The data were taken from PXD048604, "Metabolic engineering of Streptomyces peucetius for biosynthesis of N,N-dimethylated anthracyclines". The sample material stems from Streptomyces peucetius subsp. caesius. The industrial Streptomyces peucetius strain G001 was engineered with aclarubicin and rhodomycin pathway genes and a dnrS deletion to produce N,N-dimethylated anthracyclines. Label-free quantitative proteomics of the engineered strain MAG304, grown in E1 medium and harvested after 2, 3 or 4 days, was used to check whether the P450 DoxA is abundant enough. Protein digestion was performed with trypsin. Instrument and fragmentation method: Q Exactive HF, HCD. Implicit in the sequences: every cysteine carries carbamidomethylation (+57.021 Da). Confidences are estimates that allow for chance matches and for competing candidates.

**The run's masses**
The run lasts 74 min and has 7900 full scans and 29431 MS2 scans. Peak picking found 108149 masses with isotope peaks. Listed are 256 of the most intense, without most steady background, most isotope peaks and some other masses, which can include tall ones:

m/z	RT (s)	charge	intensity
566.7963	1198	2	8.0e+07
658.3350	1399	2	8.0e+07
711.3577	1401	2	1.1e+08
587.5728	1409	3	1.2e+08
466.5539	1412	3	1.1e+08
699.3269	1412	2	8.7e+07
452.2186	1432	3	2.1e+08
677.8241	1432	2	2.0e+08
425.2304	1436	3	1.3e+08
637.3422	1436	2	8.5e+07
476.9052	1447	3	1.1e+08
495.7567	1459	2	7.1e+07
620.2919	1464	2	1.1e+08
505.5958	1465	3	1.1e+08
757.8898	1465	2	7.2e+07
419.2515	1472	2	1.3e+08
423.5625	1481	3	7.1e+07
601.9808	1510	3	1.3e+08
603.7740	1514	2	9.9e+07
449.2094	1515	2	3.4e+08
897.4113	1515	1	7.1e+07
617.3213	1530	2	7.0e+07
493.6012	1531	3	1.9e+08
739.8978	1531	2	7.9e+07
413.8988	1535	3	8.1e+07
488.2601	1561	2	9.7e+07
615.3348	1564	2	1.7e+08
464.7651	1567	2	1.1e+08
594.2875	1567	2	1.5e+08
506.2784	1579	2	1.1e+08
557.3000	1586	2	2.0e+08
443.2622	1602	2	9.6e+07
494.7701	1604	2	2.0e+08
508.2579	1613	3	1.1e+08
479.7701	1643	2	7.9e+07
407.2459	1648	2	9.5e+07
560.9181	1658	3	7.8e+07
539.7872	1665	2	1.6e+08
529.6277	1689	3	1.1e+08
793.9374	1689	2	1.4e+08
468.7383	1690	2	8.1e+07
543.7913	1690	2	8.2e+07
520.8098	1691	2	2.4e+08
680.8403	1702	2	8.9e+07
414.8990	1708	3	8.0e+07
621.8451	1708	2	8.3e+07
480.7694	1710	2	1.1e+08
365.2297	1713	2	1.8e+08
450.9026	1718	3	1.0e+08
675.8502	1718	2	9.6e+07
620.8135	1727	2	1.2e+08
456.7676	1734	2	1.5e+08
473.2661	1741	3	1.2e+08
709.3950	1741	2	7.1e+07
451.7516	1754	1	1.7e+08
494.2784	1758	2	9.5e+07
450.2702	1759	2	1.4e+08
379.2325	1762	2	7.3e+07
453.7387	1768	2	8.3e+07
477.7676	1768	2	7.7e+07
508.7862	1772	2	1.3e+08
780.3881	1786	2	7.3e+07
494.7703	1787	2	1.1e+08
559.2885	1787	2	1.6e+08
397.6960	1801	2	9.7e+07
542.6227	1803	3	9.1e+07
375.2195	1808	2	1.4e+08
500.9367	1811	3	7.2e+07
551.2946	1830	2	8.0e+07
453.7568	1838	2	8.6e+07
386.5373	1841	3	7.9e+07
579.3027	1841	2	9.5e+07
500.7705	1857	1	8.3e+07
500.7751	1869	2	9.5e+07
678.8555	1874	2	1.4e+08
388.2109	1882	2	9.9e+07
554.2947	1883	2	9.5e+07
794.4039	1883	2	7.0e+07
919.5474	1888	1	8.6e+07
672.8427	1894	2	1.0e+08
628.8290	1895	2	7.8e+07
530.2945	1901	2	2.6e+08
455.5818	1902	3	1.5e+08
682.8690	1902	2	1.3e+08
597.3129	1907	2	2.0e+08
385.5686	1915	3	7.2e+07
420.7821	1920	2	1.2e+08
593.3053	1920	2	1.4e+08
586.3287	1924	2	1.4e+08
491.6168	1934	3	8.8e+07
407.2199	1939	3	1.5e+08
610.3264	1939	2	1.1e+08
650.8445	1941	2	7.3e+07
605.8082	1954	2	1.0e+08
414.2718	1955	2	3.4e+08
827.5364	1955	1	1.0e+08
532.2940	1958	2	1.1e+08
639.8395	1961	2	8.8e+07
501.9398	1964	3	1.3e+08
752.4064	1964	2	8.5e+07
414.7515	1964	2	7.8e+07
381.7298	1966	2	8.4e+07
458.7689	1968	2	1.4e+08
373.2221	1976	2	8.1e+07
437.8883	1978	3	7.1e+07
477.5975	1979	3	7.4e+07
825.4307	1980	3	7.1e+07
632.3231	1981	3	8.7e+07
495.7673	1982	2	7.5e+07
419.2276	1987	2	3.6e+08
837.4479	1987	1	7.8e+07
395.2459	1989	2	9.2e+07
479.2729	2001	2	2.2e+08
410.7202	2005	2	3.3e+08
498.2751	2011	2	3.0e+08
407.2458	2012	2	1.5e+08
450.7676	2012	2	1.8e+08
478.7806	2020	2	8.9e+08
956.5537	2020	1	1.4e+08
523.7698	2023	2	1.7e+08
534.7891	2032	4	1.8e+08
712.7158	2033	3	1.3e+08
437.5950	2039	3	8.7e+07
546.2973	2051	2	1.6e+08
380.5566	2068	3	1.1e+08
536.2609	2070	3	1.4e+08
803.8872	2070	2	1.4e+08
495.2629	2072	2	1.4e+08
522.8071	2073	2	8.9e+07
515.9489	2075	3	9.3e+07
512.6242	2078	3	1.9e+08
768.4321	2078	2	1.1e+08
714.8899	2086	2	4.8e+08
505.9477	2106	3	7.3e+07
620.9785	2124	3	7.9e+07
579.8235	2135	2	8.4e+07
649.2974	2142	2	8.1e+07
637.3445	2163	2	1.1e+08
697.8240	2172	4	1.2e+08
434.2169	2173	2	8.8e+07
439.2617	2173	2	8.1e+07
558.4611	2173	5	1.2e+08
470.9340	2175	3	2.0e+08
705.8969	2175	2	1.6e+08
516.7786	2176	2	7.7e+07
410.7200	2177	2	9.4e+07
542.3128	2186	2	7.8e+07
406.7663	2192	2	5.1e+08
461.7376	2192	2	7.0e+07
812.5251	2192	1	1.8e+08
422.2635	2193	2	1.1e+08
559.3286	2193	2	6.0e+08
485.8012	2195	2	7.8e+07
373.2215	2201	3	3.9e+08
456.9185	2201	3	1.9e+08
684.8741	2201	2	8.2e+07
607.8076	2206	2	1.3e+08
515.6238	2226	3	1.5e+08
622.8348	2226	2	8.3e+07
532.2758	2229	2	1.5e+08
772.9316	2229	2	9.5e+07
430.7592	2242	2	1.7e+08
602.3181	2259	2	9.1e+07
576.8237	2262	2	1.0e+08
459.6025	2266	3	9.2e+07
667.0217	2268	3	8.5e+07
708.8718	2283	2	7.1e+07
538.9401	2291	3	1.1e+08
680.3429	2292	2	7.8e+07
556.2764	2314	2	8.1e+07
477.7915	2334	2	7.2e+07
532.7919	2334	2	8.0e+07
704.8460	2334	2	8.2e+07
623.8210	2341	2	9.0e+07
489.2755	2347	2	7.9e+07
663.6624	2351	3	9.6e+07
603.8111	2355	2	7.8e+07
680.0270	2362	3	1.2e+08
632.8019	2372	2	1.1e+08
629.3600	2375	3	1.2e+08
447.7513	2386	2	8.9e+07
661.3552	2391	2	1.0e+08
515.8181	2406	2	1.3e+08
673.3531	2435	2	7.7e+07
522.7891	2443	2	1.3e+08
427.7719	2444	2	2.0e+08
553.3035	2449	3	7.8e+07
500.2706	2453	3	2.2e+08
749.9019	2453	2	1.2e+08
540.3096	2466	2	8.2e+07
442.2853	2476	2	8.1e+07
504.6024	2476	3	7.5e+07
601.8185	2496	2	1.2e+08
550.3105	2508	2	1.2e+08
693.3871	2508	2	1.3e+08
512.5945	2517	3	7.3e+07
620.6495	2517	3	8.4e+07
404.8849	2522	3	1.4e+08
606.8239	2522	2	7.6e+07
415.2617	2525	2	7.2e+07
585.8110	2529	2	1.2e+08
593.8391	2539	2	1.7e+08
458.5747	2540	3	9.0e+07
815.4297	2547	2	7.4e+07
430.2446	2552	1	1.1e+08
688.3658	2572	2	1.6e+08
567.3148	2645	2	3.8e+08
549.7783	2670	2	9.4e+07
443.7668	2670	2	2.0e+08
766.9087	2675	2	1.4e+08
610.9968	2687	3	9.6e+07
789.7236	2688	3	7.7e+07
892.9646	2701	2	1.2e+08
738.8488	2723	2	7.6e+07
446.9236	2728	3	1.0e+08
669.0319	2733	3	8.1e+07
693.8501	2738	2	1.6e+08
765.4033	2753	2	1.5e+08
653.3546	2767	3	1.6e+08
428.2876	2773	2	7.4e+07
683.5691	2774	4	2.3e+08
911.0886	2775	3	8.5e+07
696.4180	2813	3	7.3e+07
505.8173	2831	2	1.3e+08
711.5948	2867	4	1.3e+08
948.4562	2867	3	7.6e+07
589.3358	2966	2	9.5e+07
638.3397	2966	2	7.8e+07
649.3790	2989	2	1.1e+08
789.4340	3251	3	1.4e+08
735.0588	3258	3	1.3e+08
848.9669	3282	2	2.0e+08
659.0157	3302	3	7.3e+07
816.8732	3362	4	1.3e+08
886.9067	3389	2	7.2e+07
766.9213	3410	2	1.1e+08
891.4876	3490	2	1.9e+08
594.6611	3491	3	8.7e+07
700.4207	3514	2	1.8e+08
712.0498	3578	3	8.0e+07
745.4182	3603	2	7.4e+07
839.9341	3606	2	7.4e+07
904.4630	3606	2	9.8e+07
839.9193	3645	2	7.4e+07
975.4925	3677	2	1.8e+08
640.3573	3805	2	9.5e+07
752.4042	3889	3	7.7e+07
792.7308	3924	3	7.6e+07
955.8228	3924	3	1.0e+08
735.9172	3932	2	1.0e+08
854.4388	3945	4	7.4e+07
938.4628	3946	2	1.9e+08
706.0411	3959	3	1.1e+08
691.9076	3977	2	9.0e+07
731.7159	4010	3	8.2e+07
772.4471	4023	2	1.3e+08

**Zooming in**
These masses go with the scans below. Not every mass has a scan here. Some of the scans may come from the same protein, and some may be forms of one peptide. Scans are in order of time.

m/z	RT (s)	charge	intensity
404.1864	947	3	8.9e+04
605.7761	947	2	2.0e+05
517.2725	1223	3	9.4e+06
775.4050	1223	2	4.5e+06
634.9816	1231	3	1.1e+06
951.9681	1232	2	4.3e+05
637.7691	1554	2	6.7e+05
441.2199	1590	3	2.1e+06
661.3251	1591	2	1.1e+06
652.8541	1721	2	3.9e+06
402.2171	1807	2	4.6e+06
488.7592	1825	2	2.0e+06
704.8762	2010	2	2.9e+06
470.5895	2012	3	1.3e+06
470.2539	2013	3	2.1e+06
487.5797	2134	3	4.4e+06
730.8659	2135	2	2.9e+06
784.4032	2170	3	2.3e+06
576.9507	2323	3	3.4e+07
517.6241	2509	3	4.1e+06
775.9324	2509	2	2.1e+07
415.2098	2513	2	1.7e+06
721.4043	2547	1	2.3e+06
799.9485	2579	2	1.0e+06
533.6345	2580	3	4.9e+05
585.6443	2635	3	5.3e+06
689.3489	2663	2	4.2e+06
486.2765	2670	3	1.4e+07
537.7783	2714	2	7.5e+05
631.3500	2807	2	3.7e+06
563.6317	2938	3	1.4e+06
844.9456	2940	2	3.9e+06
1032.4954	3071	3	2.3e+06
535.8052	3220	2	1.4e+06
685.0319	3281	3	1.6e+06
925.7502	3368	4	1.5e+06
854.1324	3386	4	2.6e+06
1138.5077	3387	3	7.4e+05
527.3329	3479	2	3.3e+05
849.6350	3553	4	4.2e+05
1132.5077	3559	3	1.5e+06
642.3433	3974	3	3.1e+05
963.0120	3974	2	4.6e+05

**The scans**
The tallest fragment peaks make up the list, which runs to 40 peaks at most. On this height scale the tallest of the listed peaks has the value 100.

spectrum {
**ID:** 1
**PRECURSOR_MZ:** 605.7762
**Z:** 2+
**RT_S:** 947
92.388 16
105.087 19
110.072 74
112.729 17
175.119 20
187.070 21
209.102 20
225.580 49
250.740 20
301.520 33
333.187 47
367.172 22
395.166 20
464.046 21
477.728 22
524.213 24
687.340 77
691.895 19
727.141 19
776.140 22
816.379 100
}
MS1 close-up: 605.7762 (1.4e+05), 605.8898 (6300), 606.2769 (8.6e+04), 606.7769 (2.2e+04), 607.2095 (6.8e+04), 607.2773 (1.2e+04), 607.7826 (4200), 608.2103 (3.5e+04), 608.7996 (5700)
Putative peptide: DAAHEAAPDGTR
Est. probability: 0.90
Fragment annotation: imm H 110.072; y1 175.119; b2 187.070; int(AH) 209.102; y3 333.187; a4 367.172; b4 395.166; b5 524.213; y7 687.340; y8 816.379

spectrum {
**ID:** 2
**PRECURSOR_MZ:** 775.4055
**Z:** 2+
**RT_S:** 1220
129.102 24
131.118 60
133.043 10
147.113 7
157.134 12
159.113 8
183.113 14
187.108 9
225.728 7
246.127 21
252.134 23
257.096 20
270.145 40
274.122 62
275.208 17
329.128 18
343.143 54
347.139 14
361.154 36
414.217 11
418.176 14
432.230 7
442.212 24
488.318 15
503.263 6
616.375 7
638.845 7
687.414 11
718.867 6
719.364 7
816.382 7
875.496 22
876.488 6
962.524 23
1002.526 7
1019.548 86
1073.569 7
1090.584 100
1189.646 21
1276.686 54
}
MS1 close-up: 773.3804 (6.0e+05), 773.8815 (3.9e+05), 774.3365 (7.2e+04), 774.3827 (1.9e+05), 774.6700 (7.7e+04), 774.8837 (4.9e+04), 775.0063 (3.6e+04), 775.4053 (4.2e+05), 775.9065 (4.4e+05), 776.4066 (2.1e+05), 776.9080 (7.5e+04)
Putative peptide: LCSVAGSTSAQNVKK
Est. probability: 0.99
Fragment annotation: y1-H2O 129.102; imm C(cam) 133.043; y1 147.113; int(SV-CO) 159.113; int(SV) 187.108; a2 246.127; b2 274.122; y2 275.208; int(CSV-H2O) 329.128; b3-H2O 343.143; int(CSV) 347.139; b3 361.154; int(CSVA) 418.176; b4-H2O 442.212; y4 488.318; y5 616.375; y13²⁺ 638.845; y6 687.414; y14²⁺ 718.867; y14²⁺ M+1 719.364; y8 875.496; y9 962.524; y10-NH3 1002.526; y10 1019.548; y11-NH3 1073.569; y11 1090.584; y12 1189.646; y13 1276.686

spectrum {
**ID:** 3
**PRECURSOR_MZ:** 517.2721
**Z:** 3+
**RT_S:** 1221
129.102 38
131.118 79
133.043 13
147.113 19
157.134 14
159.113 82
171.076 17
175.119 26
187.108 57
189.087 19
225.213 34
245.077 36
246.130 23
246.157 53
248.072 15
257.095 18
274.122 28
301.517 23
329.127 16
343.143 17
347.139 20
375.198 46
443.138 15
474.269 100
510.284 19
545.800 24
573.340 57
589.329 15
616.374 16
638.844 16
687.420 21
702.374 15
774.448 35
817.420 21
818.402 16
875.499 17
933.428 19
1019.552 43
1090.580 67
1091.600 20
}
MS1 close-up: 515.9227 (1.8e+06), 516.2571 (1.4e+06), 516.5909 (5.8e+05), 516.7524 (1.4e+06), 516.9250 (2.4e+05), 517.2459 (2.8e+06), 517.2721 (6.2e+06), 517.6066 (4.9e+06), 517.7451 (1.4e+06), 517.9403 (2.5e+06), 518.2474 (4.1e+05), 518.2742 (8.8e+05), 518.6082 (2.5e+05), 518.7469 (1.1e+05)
Same neutral mass as scan 2, at another charge and at about the same time. Recurring here: scan 2's b2, y1, y5, y6, y8, y10, y11 and y13²⁺.
Putative peptide: LCSVAGSTSAQNVKK
Est. probability: 0.99
Fragment annotation: y1-H2O 129.102; imm C(cam) 133.043; y1 147.113; a2 246.130; b2 274.122; int(CSV-H2O) 329.127; b3-H2O 343.143; int(CSV) 347.139; y10²⁺ 510.284; y11²⁺ 545.800; y5 616.374; y13²⁺ 638.844; y6 687.420; y7 774.448; y8 875.499; y10 1019.552; y11 1090.580

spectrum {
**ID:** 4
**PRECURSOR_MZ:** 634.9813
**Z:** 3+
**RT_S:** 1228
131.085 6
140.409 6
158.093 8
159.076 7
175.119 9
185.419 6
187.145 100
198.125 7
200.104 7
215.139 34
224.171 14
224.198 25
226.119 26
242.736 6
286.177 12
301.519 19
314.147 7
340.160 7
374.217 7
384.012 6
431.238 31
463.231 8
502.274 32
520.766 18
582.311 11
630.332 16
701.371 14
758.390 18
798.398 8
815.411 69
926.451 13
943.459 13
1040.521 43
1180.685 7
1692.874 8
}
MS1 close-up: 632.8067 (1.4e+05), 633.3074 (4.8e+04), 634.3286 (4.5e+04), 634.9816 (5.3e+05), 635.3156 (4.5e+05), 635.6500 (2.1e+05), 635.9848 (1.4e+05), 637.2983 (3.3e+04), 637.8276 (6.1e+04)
Putative peptide: TLASSTSQSPQGGAQAGAGAR
Est. probability: 0.99
Fragment annotation: y1-NH3 158.093; int(AS) 159.076; y1 175.119; a2 187.145; int(PQ-CO) 198.125; int(AQ) 200.104; b2 215.139; int(PQ) 226.119; b3 286.177; int(QGGA) 314.147; int(PQGG) 340.160; y4 374.217; y5 431.238; y6 502.274; y12²⁺ 520.766; y7 630.332; y8 701.371; y9 758.390; y10 815.411; y11-NH3 926.451; y12 1040.521

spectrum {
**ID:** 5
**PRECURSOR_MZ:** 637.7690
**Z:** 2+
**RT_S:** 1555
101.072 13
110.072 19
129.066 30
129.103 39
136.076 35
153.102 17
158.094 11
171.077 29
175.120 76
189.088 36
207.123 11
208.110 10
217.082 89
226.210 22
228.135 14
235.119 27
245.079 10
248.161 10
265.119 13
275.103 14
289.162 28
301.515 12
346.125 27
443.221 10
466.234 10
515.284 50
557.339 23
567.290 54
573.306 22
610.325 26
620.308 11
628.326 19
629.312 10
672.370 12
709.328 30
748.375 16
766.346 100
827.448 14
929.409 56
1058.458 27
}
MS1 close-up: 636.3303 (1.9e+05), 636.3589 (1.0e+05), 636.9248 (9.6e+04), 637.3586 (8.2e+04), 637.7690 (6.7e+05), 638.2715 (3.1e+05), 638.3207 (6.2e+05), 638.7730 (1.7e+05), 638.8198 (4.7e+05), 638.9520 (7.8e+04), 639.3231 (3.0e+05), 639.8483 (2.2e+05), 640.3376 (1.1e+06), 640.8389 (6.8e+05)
Putative peptide: TDEYGGSFENR
Est. probability: 0.99
Fragment annotation: imm Y 136.076; y1-NH3 158.094; y1 175.120; a2 189.088; b2 217.082; int(DE) 245.079; y2 289.162; b3 346.125; y6 709.328; y7 766.346; y8 929.409; y9 1058.458

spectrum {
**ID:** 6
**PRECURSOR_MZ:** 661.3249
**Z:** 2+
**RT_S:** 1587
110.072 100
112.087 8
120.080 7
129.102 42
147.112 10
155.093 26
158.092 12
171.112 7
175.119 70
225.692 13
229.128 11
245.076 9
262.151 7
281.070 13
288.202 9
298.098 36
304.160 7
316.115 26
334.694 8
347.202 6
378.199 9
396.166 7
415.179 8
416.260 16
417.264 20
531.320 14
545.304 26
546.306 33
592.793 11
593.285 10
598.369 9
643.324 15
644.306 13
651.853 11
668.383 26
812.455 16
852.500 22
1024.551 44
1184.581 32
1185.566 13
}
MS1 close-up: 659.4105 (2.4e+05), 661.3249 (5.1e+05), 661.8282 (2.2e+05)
Putative peptide: HCGDALHAITAR
Est. probability: 0.99
Fragment annotation: imm H 110.072; imm R-NH3 112.087; y1-NH3 158.092; y1 175.119; y2-NH3 229.128; b2 298.098; y6²⁺ 334.694; y3 347.202; b7²⁺ 396.166; y5 531.320; y11²⁺ 592.793; y6 668.383; y8 852.500; y10 1024.551; y11 1184.581

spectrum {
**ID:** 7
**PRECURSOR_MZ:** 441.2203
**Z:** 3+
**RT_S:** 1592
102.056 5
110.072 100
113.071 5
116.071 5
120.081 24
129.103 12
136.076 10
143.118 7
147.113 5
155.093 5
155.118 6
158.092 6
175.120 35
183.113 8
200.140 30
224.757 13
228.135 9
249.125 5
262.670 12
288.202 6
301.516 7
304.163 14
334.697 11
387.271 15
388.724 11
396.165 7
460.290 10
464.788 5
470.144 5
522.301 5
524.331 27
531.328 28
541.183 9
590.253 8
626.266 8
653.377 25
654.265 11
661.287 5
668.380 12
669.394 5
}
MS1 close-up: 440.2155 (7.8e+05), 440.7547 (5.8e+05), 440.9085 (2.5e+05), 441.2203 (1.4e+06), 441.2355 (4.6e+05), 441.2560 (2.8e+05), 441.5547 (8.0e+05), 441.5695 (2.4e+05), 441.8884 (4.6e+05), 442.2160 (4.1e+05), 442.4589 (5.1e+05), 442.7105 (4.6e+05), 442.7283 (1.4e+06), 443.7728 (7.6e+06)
The same neutral mass as scan 6, in a different charge state and at about the same time. Shared peaks include that scan's b7²⁺, y1, y5, y6 and y6²⁺.
Putative peptide: HCGDALHAITAR
Est. probability: 0.99
Fragment annotation: imm H 110.072; y1-NH3 158.092; y1 175.120; y6²⁺ 334.697; b7²⁺ 396.165; y4 460.290; b4 470.144; y5 531.328; b5 541.183; b6 654.265; y6 668.380

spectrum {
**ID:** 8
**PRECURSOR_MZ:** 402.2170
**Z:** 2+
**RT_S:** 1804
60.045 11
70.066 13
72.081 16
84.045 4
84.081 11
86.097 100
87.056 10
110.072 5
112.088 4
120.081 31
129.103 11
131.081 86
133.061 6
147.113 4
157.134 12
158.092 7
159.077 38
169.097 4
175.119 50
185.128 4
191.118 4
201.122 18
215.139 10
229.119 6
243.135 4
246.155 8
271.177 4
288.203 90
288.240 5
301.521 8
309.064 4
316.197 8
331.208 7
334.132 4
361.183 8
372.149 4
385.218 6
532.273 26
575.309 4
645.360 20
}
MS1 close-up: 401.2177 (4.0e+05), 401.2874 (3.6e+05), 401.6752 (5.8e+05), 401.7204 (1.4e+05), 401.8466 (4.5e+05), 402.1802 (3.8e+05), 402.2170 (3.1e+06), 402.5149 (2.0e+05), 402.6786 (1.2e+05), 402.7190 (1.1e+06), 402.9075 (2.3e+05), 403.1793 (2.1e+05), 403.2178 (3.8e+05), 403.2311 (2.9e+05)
Putative peptide: SALEDLR
Est. probability: 0.65
From: DsbA family protein (OGH68_06365, A0ABY6I556), if the peptide is right
Fragment annotation: a1 60.045; imm E-H2O 84.045; imm L/I 86.097; imm R-NH3 112.088; a2 131.081; int(AL-CO) 157.134; y1-NH3 158.092; b2 159.077; y1 175.119; int(AL) 185.128; int(DL-CO) 201.122; int(LE-CO) 215.139; int(DL) 229.119; int(LE) 243.135; y2-NH3 271.177; y2 288.203; y3-H2O 385.218; y4 532.273; y5 645.360

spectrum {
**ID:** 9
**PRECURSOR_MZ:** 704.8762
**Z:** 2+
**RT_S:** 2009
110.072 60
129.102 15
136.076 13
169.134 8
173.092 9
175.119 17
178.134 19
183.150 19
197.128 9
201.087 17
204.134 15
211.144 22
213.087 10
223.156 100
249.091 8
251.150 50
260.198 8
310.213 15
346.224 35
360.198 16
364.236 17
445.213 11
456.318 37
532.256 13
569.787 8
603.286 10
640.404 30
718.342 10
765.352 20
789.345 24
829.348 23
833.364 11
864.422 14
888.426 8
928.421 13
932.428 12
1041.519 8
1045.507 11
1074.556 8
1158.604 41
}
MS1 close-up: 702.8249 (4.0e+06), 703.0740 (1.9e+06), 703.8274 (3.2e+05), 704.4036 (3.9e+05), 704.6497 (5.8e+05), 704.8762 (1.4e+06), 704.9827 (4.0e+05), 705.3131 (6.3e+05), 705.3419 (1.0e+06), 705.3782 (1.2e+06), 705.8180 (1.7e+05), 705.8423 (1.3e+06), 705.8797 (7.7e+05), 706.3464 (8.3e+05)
Putative peptide: HILIVDADQAEGK
Est. probability: 0.99
From: DsbA family protein (OGH68_06365, A0ABY6I556)
Fragment annotation: imm H 110.072; y1-H2O 129.102; int(AE-CO) 173.092; int(AE) 201.087; y2 204.134; a2 223.156; b2 251.150; b3-H2O 346.224; b3 364.236; y7 718.342; y8 833.364; y9 932.428; y10 1045.507; y11 1158.604

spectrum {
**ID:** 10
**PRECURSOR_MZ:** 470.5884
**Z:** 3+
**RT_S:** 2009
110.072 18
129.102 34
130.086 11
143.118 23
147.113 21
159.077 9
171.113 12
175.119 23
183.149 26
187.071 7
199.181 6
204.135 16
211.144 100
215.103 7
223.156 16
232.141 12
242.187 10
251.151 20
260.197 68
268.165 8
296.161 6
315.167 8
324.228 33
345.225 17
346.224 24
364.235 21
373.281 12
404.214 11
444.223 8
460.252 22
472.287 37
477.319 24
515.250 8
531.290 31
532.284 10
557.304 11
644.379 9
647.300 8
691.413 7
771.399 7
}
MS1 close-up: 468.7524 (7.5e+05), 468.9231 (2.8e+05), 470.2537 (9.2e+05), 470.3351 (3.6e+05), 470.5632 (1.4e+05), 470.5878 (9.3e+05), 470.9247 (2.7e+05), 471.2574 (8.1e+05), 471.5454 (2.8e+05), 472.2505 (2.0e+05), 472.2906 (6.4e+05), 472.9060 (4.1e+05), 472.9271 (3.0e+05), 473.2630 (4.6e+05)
Putative peptide: HILIVDADQAEGK selected as M+1
Est. probability: 0.99
From: DsbA family protein (OGH68_06365, A0ABY6I556)
Fragment annotation: imm H 110.072; y1-H2O 129.102; y1-NH3 130.086; y1 147.113; y2 204.135; a2 223.156; b2 251.151; y3-H2O 315.167; b3-H2O 346.224; b3 364.235; y4 404.214; b4 477.319; y5-NH3 515.250; y6 647.300; b6 691.413

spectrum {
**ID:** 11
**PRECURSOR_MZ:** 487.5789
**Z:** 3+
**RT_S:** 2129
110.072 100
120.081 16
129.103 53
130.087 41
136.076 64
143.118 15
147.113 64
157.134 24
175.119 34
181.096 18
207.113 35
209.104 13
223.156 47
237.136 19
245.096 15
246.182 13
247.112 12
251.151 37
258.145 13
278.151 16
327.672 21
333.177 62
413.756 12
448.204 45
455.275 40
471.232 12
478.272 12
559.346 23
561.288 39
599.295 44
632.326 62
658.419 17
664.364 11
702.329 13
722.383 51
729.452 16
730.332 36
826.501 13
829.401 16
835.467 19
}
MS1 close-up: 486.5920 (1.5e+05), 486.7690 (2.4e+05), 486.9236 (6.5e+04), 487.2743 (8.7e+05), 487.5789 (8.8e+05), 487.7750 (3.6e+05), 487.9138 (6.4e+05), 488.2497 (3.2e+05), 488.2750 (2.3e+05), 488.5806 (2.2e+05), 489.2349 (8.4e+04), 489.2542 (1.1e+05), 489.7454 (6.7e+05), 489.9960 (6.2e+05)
Putative peptide: AYVHAGMVALDGEK
Est. probability: 0.99
Fragment annotation: imm H 110.072; y1-H2O 129.103; y1-NH3 130.087; imm Y 136.076; y1 147.113; a2 207.113; int(HA) 209.104; int(VH) 237.136; y2-H2O 258.145; y3 333.177; y4 448.204; b4 471.232; y5 561.288; b6 599.295; y6 632.326; b7 730.332; b8 829.401

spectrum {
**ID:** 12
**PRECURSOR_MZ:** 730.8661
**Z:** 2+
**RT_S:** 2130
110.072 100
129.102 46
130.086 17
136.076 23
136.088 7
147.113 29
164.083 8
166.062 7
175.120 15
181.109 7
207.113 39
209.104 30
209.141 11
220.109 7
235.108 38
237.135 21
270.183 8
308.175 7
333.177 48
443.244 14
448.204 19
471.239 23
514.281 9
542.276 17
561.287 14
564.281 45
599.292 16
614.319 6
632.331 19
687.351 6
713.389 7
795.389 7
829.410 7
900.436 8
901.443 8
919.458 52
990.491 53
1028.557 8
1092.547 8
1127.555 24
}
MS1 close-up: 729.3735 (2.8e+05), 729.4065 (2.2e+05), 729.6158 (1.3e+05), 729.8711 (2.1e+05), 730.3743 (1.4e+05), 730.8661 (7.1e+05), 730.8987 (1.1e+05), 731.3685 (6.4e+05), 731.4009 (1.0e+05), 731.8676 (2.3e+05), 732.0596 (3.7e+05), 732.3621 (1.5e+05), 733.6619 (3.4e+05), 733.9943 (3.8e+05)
Same neutral mass as scan 11, in a different charge state and at about the same time. The peaks in common include that scan's b4, b6, b8, y1, y3, y4, y5 and y6.
Putative peptide: AYVHAGMVALDGEK
Est. probability: 0.99
Fragment annotation: imm H 110.072; y1-H2O 129.102; y1-NH3 130.086; imm Y 136.076; y1 147.113; int(HA-CO) 181.109; a2 207.113; int(HA) 209.104; int(VH-CO) 209.141; b2 235.108; int(VH) 237.135; int(VHA) 308.175; y3 333.177; a4 443.244; y4 448.204; b4 471.239; a5 514.281; b5 542.276; y5 561.287; y11²⁺ 564.281; b6 599.292; y6-H2O 614.319; y6 632.331; y7-H2O 713.389; b8 829.410; b9 900.436; y9-H2O 901.443; y9 919.458; y10 990.491; y11 1127.555

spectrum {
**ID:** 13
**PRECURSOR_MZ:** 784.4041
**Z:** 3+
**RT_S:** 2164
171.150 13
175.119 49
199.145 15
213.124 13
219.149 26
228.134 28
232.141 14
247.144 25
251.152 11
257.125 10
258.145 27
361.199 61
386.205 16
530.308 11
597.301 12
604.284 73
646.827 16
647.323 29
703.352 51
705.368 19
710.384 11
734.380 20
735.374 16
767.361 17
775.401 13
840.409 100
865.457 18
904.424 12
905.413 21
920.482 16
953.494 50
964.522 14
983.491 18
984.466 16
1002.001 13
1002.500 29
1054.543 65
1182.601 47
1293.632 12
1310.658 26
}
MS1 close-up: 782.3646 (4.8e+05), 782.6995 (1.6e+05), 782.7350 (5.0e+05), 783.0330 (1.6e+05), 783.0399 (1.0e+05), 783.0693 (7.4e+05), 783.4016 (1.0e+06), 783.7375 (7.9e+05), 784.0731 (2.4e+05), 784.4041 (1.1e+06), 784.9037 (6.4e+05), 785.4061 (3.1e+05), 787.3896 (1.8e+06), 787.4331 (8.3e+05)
Putative peptide: no reliable match

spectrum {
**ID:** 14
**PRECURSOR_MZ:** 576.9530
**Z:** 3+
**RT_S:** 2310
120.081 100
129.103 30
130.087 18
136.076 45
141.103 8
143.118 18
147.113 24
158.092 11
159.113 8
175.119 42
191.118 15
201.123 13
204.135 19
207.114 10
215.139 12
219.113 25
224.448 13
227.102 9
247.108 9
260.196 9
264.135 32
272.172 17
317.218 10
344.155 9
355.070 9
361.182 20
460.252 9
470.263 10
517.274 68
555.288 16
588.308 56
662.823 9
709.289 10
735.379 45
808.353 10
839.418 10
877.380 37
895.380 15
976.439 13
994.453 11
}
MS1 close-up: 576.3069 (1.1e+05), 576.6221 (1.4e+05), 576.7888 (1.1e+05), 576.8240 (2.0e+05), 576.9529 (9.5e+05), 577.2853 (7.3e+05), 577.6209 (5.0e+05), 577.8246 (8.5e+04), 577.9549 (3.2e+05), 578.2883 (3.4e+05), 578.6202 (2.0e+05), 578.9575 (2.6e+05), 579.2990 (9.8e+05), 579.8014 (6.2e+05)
Putative peptide: no confident match

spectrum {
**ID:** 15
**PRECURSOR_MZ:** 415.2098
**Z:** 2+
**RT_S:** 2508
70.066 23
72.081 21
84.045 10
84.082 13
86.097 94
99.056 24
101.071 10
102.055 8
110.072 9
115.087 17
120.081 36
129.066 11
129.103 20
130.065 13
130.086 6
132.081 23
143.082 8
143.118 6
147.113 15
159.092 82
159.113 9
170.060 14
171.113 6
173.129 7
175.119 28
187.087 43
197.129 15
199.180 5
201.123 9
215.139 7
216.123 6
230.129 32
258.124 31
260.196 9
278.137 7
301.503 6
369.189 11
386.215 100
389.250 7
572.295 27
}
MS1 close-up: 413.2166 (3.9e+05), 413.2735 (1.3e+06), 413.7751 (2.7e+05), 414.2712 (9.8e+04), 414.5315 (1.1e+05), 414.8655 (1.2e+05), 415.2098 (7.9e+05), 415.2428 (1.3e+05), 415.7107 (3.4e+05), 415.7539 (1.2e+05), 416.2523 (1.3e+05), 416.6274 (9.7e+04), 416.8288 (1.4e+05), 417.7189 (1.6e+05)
Putative peptide: AWWPGGR
Est. probability: 0.90
From: MMPL family transporter (OGH68_27535, A0ABY6ICW7)
Fragment annotation: imm P 70.066; imm W 159.092; y1 175.119; a2 230.129; b2 258.124; y5-NH3²⁺ 278.137; y4-NH3 369.189; y4 386.215; y5 572.295

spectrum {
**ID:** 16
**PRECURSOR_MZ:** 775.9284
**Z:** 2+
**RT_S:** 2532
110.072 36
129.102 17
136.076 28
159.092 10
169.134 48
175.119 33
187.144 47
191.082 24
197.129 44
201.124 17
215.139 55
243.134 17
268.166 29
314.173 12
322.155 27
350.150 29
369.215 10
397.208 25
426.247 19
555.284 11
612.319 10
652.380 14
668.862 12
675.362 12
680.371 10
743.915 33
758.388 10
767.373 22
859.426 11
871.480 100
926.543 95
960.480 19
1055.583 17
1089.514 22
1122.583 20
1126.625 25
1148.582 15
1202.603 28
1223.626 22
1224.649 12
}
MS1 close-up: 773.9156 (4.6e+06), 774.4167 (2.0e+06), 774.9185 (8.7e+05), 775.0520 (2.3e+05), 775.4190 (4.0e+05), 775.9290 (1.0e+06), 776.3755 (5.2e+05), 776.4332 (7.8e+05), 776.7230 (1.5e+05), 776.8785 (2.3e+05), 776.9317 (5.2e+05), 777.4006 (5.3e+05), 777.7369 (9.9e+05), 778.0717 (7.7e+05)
Putative peptide: TLLTGGHPVTVWNR
Est. probability: 0.90
Fragment annotation: imm H 110.072; imm W 159.092; y1 175.119; a2 187.144; b2-H2O 197.129; b2 215.139; y11²⁺ 612.319; a7 652.380; y12²⁺ 668.862; y5 675.362; b7 680.371; y7 871.480; y10 1122.583; y11 1223.626

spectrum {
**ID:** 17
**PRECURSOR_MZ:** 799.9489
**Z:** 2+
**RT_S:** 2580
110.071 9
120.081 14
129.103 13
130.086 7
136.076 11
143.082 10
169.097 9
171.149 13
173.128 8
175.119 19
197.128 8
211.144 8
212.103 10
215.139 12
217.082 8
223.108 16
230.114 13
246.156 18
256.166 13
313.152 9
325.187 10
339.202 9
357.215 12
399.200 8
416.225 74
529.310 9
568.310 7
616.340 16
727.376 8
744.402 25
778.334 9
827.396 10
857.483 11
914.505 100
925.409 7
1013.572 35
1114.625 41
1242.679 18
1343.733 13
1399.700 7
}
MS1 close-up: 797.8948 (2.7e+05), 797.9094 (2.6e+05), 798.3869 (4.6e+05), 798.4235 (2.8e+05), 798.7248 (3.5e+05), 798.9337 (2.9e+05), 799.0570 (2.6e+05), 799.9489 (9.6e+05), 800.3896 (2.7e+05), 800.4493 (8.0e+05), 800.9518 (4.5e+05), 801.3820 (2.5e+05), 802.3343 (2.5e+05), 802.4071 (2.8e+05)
Putative peptide: AALTQTVGIQSLPSGR
Est. probability: 0.99
Fragment annotation: b2 143.082; y1 175.119; int(LT-H2O) 197.128; int(LP) 211.144; int(TQ-H2O) 212.103; int(LT) 215.139; int(TQ) 230.114; b3 256.166; b4-H2O 339.202; b4 357.215; y4-NH3 399.200; y4 416.225; y5 529.310; b6-H2O 568.310; y6 616.340; y7-NH3 727.376; y7 744.402; y8 857.483; y9 914.505; y10 1013.572; y11 1114.625; y12 1242.679; y13 1343.733

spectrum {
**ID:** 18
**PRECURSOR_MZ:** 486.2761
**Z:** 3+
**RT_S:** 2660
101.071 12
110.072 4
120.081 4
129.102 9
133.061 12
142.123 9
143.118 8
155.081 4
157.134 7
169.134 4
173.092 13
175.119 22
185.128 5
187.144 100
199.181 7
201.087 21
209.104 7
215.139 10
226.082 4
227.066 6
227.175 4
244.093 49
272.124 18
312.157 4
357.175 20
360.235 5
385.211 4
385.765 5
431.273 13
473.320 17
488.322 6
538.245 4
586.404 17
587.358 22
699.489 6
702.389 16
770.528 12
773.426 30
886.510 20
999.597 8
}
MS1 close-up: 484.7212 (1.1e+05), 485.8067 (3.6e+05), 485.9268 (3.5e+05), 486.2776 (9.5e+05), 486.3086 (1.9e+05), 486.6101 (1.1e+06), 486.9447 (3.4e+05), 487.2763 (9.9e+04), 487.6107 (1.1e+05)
Putative peptide: TIDQLLADGVAGKR
Est. probability: 0.99
Fragment annotation: imm Q 101.071; int(LA-CO) 157.134; y1 175.119; int(LA) 185.128; a2 187.144; int(LL-CO) 199.181; b2 215.139; int(LL) 227.175; int(DQ) 244.093; int(DGV) 272.124; b3-H2O 312.157; int(IDQ) 357.175; y3 360.235; y4 431.273; y6 587.358; y7 702.389; y8 773.426; y9 886.510; y10 999.597

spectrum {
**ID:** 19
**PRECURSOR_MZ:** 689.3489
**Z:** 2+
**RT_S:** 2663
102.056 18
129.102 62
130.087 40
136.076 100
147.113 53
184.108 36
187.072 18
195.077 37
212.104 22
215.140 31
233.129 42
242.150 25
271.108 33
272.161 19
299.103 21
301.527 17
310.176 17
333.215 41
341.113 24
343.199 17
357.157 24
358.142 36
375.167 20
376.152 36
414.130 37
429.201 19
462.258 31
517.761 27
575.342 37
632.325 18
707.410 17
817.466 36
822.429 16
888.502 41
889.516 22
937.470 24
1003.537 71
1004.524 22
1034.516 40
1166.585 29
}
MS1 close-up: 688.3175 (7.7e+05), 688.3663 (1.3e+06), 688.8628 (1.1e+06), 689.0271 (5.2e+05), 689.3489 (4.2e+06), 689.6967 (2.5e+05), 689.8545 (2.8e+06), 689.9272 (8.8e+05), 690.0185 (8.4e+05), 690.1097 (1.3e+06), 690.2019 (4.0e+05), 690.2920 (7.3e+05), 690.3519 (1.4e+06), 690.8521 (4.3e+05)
Putative peptide: NPYDAELIESVK
Est. probability: 0.99
From: MMPL family transporter (OGH68_27535, A0ABY6ICW7)
Fragment annotation: imm E 102.056; y1-H2O 129.102; y1-NH3 130.087; imm Y 136.076; y1 147.113; a2 184.108; int(DA) 187.072; b2-NH3 195.077; b2 212.104; y3 333.215; b3-H2O 357.157; b3-NH3 358.142; b3 375.167; int(PYD) 376.152; int(DAEL) 429.201; y4 462.258; y5 575.342; y11²⁺ 632.325; y7 817.466; y8 888.502; y9 1003.537; y10 1166.585

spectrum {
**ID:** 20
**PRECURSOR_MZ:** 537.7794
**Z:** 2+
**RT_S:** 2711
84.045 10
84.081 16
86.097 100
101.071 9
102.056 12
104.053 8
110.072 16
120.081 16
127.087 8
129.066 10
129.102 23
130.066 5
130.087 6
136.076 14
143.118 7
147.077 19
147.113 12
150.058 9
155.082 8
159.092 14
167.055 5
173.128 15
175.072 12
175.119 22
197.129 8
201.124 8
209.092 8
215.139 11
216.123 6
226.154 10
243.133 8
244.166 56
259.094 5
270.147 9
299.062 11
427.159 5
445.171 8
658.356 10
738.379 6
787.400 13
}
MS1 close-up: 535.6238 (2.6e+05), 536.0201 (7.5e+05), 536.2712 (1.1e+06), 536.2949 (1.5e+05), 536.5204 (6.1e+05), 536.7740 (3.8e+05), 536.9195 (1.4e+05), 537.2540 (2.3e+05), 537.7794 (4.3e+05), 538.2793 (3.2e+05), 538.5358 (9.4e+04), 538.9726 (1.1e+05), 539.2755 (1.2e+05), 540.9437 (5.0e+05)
Putative peptide: SSLEEWVPK
Est. probability: 0.99
From: Ppx/GppA family phosphatase (OGH68_20655, A0ABY6ICQ5)
Fragment annotation: imm E-H2O 84.045; imm K-NH3 84.081; imm L/I 86.097; imm E 102.056; y1-H2O 129.102; y1-NH3 130.087; a2 147.077; y1 147.113; imm W 159.092; int(SL-CO) 173.128; b2 175.072; int(VP) 197.129; int(SL) 201.124; int(LE-CO) 215.139; y2-H2O 226.154; int(LE) 243.133; y2 244.166; int(EE) 259.094; b3-H2O 270.147; int(EEW-H2O) 427.159; int(EEW) 445.171; y5 658.356; y6 787.400

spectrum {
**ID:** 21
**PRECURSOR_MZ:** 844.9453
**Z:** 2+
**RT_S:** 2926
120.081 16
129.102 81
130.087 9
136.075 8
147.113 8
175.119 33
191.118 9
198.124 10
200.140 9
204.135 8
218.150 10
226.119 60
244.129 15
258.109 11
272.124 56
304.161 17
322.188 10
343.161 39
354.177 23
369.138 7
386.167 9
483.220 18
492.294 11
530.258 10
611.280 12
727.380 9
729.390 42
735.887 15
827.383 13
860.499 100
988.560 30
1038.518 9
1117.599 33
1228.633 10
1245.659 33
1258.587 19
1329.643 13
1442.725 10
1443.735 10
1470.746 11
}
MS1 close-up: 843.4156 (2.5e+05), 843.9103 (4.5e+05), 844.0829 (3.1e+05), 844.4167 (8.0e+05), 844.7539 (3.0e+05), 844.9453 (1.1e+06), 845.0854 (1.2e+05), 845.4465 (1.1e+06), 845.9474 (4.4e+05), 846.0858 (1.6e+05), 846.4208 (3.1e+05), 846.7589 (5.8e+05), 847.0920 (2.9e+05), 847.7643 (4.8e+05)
Putative peptide: AFPQQEQPASIAVFR
Est. probability: 0.99
From: MMPL family transporter (OGH68_27535, A0ABY6ICW7)
Fragment annotation: imm F 120.081; y1 175.119; a2 191.118; y2 322.188; int(PQQ) 354.177; int(QQE) 386.167; int(PQQE) 483.220; y4 492.294; int(PQQEQ) 611.280; y13-NH3²⁺ 727.380; y13²⁺ 735.887; y8 860.499; y9 988.560; y10 1117.599; y11-NH3 1228.633; y11 1245.659

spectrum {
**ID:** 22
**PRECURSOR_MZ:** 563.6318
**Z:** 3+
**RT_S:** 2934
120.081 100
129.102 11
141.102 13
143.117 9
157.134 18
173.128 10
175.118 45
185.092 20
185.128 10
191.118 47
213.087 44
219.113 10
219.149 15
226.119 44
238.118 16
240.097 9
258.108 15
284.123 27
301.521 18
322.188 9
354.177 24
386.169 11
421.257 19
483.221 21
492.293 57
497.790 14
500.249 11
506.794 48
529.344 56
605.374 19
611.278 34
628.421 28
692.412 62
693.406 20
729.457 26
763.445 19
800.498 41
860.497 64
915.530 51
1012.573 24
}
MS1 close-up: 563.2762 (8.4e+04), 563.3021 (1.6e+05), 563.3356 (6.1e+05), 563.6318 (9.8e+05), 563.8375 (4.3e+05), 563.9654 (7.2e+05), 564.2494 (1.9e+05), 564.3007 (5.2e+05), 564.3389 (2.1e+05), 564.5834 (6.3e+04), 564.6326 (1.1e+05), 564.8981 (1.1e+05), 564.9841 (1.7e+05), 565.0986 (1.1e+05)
The same neutral mass as scan 21, in a different charge state and at about the same time. Recurring here: scan 21's y1, y2, y4 and y8.
Putative peptide: AFPQQEQPASIAVFR
Est. probability: 0.99
From: MMPL family transporter (OGH68_27535, A0ABY6ICW7)
Fragment annotation: imm F 120.081; y1 175.118; a2 191.118; b2 219.113; y2 322.188; int(PQQ) 354.177; int(QQE) 386.169; y3 421.257; int(PQQE) 483.221; y4 492.293; y5 605.374; int(PQQEQ) 611.278; y6 692.412; y7 763.445; y8 860.497

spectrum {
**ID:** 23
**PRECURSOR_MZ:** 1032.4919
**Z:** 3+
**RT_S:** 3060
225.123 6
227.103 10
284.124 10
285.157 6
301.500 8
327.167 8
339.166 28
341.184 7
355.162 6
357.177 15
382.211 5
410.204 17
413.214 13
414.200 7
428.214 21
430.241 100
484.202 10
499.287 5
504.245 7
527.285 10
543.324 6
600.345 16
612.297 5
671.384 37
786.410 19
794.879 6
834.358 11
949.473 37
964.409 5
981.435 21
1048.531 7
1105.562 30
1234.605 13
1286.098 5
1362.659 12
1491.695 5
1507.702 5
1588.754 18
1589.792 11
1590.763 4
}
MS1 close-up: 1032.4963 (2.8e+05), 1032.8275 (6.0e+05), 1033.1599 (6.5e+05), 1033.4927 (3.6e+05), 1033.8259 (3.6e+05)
Putative peptide: ELNAVPDKYTNDFPEGAEGVYDAGIPGTR
Est. probability: 0.99
Fragment annotation: b2-H2O 225.123; int(PE) 227.103; int(PEG) 284.124; int(NAV) 285.157; b3-H2O 339.166; int(PDK) 341.184; int(PEGA) 355.162; b3 357.177; int(NAVP) 382.211; b4-H2O 410.204; y4-NH3 413.214; b4 428.214; y4 430.241; int(PEGAE) 484.202; a5 499.287; int(PDKY) 504.245; b5 527.285; y5 543.324; y6 600.345; y7 671.384; y8 786.410; y16²⁺ 794.879; y9 949.473; y10 1048.531; y11 1105.562; y12 1234.605; y14 1362.659; y15 1491.695; b13 1507.702; y16 1588.754

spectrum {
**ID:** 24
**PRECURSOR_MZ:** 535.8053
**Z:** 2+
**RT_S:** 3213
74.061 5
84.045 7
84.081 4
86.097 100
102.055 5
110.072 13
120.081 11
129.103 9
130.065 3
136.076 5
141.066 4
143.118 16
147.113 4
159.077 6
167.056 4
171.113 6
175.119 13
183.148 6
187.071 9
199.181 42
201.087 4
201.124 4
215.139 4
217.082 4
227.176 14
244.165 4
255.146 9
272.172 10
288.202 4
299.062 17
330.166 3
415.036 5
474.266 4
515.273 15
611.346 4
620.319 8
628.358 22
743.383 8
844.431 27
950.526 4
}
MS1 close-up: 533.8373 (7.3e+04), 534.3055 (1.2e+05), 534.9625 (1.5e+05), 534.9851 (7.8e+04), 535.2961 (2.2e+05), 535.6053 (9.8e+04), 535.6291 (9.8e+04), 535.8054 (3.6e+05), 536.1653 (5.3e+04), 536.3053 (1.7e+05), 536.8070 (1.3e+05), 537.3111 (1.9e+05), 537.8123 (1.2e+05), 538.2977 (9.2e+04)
Putative peptide: LLTDLGWPR
Est. probability: 0.99
Fragment annotation: imm T 74.061; imm L/I 86.097; int(LG-CO) 143.118; int(LG) 171.113; y1 175.119; a2 199.181; int(LT) 215.139; int(TD) 217.082; b2 227.176; y2-NH3 255.146; y2 272.172; int(LTD) 330.166; y4 515.273; y5 628.358; y6 743.383; y7 844.431

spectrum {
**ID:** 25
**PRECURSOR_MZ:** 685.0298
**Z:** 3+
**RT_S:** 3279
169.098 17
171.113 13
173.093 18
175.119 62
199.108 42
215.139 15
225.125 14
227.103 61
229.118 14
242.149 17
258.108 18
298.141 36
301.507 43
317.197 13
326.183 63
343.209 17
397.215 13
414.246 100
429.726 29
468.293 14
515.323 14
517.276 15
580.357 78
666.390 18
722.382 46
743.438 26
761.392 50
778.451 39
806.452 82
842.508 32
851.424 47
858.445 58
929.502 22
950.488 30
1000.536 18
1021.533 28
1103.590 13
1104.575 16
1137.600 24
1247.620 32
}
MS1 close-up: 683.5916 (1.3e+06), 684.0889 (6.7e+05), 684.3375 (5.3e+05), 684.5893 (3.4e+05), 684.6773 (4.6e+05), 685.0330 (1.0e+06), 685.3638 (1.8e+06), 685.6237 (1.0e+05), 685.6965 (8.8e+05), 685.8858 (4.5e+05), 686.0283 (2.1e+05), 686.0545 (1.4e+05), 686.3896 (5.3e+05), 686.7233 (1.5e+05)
Putative peptide: LRAPAAPEPEAVESFLAER
Est. probability: 0.90
Fragment annotation: y1 175.119; int(APE) 298.141; b6 580.357; y6 722.382; a8 778.451; b8 806.452; y7 851.424; y8 950.488; y9 1021.533; b11 1103.590; y11 1247.620

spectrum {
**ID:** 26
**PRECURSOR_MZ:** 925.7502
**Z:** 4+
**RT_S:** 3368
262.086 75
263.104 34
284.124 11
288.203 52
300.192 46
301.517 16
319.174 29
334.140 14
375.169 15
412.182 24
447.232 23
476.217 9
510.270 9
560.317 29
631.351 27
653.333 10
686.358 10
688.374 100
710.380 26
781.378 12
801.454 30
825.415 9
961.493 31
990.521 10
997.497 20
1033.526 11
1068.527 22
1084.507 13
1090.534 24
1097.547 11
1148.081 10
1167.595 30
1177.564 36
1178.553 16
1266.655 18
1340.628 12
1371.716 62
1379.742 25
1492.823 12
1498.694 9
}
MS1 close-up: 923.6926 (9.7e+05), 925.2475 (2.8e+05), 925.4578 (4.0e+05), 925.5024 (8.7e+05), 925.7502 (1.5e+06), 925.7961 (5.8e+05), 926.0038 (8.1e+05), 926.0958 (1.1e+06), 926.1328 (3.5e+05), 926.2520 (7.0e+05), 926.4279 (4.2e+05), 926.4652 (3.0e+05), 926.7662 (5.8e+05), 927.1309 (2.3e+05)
Putative peptide: SIVVEGGVISDHKGIN[+0.9840]LPGAAVNVPALSEKDVEDLR selected as M+1
Est. probability: 0.40
Alternative assignments: SIVVEGGVISDHKGINLPGAAVNVPALSEKDVEDLR selected as M+2 - 0.20
Fragment annotation, assuming the first: y2 288.203; b3 300.192; int(PGAAVN) 510.270; y5 631.351; y12²⁺ 686.358; y19²⁺ 990.521; y9 1090.534; y12 1371.716; y26²⁺ 1379.742

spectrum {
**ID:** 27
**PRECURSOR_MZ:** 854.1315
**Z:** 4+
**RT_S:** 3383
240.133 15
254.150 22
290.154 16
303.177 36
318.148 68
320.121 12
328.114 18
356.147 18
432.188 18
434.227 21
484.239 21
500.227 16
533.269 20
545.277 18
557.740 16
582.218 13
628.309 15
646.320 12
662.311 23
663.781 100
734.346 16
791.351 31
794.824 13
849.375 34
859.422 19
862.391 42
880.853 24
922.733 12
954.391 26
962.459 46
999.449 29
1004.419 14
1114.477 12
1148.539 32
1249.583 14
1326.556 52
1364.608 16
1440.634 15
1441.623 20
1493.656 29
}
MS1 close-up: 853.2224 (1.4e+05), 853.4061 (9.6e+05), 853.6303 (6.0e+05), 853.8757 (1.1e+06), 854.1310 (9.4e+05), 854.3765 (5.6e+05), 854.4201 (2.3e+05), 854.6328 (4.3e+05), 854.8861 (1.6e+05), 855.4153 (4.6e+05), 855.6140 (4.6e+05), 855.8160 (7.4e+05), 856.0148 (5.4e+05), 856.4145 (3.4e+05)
Putative peptide: M[+15.9949]GINLTPEEKFEVFGDFDPDDHAEETEQR selected as M+2
Est. probability: 0.99
Fragment annotation: b3-CH4SO 254.150; a3 290.154; y2 303.177; b3 318.148; int(DPD) 328.114; int(PEE) 356.147; b4 432.188; int(PEEK) 484.239; y8²⁺ 500.227; y4 533.269; b5 545.277; y9²⁺ 557.740; b6-H2O 628.309; b6 646.320; y5 662.311; y11²⁺ 663.781; y6 791.351; y13²⁺ 794.824; p-NH3⁴⁺ 849.375; y7 862.391; y15²⁺ 880.853; y23³⁺ 922.733; y16²⁺ 954.391; y8 999.449; y9 1114.477; y11 1326.556

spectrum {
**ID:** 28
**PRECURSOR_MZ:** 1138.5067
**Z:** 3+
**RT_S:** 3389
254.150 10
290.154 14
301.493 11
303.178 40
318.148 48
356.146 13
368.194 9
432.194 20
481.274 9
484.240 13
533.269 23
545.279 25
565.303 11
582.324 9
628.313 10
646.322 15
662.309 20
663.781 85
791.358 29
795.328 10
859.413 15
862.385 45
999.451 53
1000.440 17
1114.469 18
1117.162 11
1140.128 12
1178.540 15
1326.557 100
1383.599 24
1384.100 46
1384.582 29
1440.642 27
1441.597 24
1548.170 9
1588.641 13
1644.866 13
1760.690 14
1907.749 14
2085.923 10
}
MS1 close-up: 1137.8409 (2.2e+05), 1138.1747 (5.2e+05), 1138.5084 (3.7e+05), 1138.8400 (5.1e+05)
Putative peptide: M[+15.9949]GINLTPEEKFEVFGDFDPDDHAEETEQR selected as M+2
Est. probability: 0.99
Fragment annotation: b3-CH4SO 254.150; a3 290.154; y2 303.178; b3 318.148; int(PEE) 356.146; b4-CH4SO 368.194; b4 432.194; b5-CH4SO 481.274; int(PEEK) 484.240; y4 533.269; b5 545.279; b6-CH4SO 582.324; b6-H2O 628.313; b6 646.322; y5 662.309; y11²⁺ 663.781; y6 791.358; y7 862.385; y8 999.451; y9 1114.469; y11 1326.557; y23²⁺ 1383.599; y23²⁺ M+1 1384.100; y12 1441.597; y13 1588.641; y15 1760.690; y16 1907.749; b18 2085.923

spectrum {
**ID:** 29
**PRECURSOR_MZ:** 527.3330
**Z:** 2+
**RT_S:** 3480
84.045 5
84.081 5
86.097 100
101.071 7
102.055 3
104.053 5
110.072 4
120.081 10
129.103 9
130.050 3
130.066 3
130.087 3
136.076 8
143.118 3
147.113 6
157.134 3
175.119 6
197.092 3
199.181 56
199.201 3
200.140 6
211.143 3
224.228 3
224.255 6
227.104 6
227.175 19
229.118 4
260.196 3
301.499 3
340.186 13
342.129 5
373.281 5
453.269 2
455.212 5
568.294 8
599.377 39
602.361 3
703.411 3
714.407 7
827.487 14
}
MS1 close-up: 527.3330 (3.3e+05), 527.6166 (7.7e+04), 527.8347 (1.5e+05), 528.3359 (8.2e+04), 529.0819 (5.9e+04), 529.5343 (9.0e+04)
Putative peptide: LLLDPELLK
Est. probability: 0.95
Fragment annotation: imm E-H2O 84.045; imm K-NH3 84.081; imm L/I 86.097; imm E 102.055; y1-H2O 129.103; y1-NH3 130.087; y1 147.113; a2 199.181; int(PE) 227.104; b2 227.175; int(LD) 229.118; y2 260.196; int(PEL) 340.186; int(DPE) 342.129; y3 373.281; int(PELL) 453.269; int(LDPE) 455.212; y5 599.377; y6 714.407; y7 827.487

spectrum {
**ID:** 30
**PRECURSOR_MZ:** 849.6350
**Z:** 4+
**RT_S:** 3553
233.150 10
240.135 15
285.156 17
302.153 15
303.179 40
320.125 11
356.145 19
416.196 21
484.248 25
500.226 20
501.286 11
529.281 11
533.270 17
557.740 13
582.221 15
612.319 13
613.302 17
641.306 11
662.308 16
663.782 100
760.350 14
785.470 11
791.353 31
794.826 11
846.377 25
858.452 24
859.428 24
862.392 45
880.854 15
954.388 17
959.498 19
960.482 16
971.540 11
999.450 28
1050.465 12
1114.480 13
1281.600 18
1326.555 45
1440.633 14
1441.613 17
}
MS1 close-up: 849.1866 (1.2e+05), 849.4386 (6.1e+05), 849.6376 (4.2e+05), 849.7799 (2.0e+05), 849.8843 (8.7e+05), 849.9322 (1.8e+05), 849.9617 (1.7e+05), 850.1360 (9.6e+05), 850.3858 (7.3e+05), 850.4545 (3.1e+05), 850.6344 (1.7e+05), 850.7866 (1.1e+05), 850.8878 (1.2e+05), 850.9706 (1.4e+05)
Putative peptide: MGINLTPEEKFEVFGDFDPDDHAEETEQR
Est. probability: 0.99
Fragment annotation: int(GIN) 285.156; b3 302.153; y2 303.179; int(FGD) 320.125; int(PEE) 356.145; b4 416.196; y8²⁺ 500.226; a5 501.286; b5 529.281; y4 533.270; y9²⁺ 557.740; b6-H2O 612.319; b6-NH3 613.302; y5 662.308; y11²⁺ 663.782; int(PEEKFE) 760.350; y6 791.353; y13²⁺ 794.826; y7 862.392; y15²⁺ 880.854; y16²⁺ 954.388; y8 999.450; y9 1114.480; y11 1326.555

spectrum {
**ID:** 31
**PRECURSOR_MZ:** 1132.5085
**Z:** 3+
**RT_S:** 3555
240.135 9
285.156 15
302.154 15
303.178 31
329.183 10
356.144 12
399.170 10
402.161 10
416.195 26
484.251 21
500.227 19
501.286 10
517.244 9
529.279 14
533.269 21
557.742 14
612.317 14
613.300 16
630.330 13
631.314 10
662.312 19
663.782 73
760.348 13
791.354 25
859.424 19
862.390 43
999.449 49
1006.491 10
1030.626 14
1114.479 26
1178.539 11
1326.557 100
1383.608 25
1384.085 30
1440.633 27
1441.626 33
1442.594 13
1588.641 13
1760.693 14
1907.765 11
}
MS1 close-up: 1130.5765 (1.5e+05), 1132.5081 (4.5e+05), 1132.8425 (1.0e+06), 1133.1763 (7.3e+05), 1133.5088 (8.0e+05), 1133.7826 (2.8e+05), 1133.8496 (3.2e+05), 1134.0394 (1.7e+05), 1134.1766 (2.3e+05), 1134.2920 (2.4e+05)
The same neutral mass as scan 30, in a different charge state and at about the same time. The peaks in common include that scan's y6, y7, y8, y8²⁺, y9, y9²⁺, y11 and y11²⁺.
Putative peptide: MGINLTPEEKFEVFGDFDPDDHAEETEQR
Est. probability: 0.99
Fragment annotation: int(GIN) 285.156; b3 302.154; y2 303.178; int(NLT) 329.183; int(PEE) 356.144; b4-NH3 399.170; b4 416.195; y8²⁺ 500.227; a5 501.286; b5 529.279; y4 533.269; y9²⁺ 557.742; b6-H2O 612.317; b6-NH3 613.300; b6 630.330; y5 662.312; y11²⁺ 663.782; int(PEEKFE) 760.348; y6 791.354; y7 862.390; y8 999.449; y9 1114.479; y11 1326.557; y23²⁺ 1383.608; y13 1588.641; y15 1760.693; y16 1907.765

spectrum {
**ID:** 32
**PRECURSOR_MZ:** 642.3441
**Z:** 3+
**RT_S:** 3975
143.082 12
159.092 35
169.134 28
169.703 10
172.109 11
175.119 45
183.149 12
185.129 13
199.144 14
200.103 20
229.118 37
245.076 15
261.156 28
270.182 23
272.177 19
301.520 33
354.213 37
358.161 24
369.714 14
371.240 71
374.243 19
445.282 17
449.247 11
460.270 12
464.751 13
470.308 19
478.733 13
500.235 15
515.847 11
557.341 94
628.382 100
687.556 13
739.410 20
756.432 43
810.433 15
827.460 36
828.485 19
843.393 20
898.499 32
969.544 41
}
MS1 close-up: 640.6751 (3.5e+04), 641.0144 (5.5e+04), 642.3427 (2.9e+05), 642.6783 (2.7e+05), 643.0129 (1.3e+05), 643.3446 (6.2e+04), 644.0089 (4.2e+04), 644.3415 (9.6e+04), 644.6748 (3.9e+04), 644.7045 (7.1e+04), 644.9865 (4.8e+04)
Putative peptide: LDELGEWLAAAQASVPVR
Est. probability: 0.99
Fragment annotation: int(AA) 143.082; imm W 159.092; int(AQ-CO) 172.109; y1 175.119; int(LA) 185.129; int(AQ) 200.103; b2 229.118; int(DE) 245.076; y3-NH3 354.213; b3 358.161; y7-H2O²⁺ 369.714; y3 371.240; y4 470.308; y5 557.341; y6 628.382; y7-NH3 739.410; y7 756.432; y8-NH3 810.433; y8 827.460; b7 843.393; y9 898.499; y10 969.544

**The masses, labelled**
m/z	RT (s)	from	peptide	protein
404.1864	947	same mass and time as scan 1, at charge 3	DAAHEAAPDGTR	-
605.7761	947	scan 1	DAAHEAAPDGTR	-
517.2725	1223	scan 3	LCSVAGSTSAQNVKK	-
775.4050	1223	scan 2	LCSVAGSTSAQNVKK	-
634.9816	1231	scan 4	TLASSTSQSPQGGAQAGAGAR	-
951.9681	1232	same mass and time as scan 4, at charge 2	TLASSTSQSPQGGAQAGAGAR	-
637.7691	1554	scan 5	TDEYGGSFENR	-
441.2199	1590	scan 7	HCGDALHAITAR	-
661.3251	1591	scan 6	HCGDALHAITAR	-
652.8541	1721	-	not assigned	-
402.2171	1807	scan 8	SALEDLR (uncertain)	DsbA family protein (A0ABY6I556), if the peptide is right
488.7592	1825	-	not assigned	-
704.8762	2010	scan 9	HILIVDADQAEGK	DsbA family protein (A0ABY6I556)
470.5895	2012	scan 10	HILIVDADQAEGK selected as M+1	DsbA family protein (A0ABY6I556)
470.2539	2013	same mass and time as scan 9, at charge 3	HILIVDADQAEGK	DsbA family protein (A0ABY6I556)
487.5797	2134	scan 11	AYVHAGMVALDGEK	-
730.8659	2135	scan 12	AYVHAGMVALDGEK	-
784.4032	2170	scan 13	not assigned	-
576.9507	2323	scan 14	not assigned	-
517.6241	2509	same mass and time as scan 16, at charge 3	TLLTGGHPVTVWNR	-
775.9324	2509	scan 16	TLLTGGHPVTVWNR	-
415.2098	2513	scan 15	AWWPGGR	MMPL family transporter (A0ABY6ICW7)
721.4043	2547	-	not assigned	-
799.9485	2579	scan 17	AALTQTVGIQSLPSGR	-
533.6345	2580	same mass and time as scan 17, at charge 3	AALTQTVGIQSLPSGR	-
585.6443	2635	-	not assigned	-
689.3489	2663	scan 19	NPYDAELIESVK	MMPL family transporter (A0ABY6ICW7)
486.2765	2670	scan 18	TIDQLLADGVAGKR	-
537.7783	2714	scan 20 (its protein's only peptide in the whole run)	SSLEEWVPK	Ppx/GppA family phosphatase (A0ABY6ICQ5) (rests on one peptide)
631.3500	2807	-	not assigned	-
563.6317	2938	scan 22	AFPQQEQPASIAVFR	MMPL family transporter (A0ABY6ICW7)
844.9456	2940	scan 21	AFPQQEQPASIAVFR	MMPL family transporter (A0ABY6ICW7)
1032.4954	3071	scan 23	ELNAVPDKYTNDFPEGAEGVYDAGIPGTR	-
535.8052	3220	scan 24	LLTDLGWPR	-
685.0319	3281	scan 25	LRAPAAPEPEAVESFLAER	-
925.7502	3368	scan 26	SIVVEGGVISDHKGIN[+0.9840]LPGAAVNVPALSEKDVEDLR selected as M+1 (only a guess)	-
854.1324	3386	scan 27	M[+15.9949]GINLTPEEKFEVFGDFDPDDHAEETEQR selected as M+2	-
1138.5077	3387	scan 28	M[+15.9949]GINLTPEEKFEVFGDFDPDDHAEETEQR selected as M+2	-
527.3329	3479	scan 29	LLLDPELLK	-
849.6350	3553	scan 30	MGINLTPEEKFEVFGDFDPDDHAEETEQR	-
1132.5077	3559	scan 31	MGINLTPEEKFEVFGDFDPDDHAEETEQR	-
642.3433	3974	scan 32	LDELGEWLAAAQASVPVR	-
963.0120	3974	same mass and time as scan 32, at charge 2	LDELGEWLAAAQASVPVR	-

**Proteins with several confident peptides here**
- Scans 15, 19, 21 and 22: 3 peptides of MMPL family transporter (OGH68_27535, A0ABY6ICW7). These scans cover residues 60-74, 131-142 and 688-694 of its 724 residues.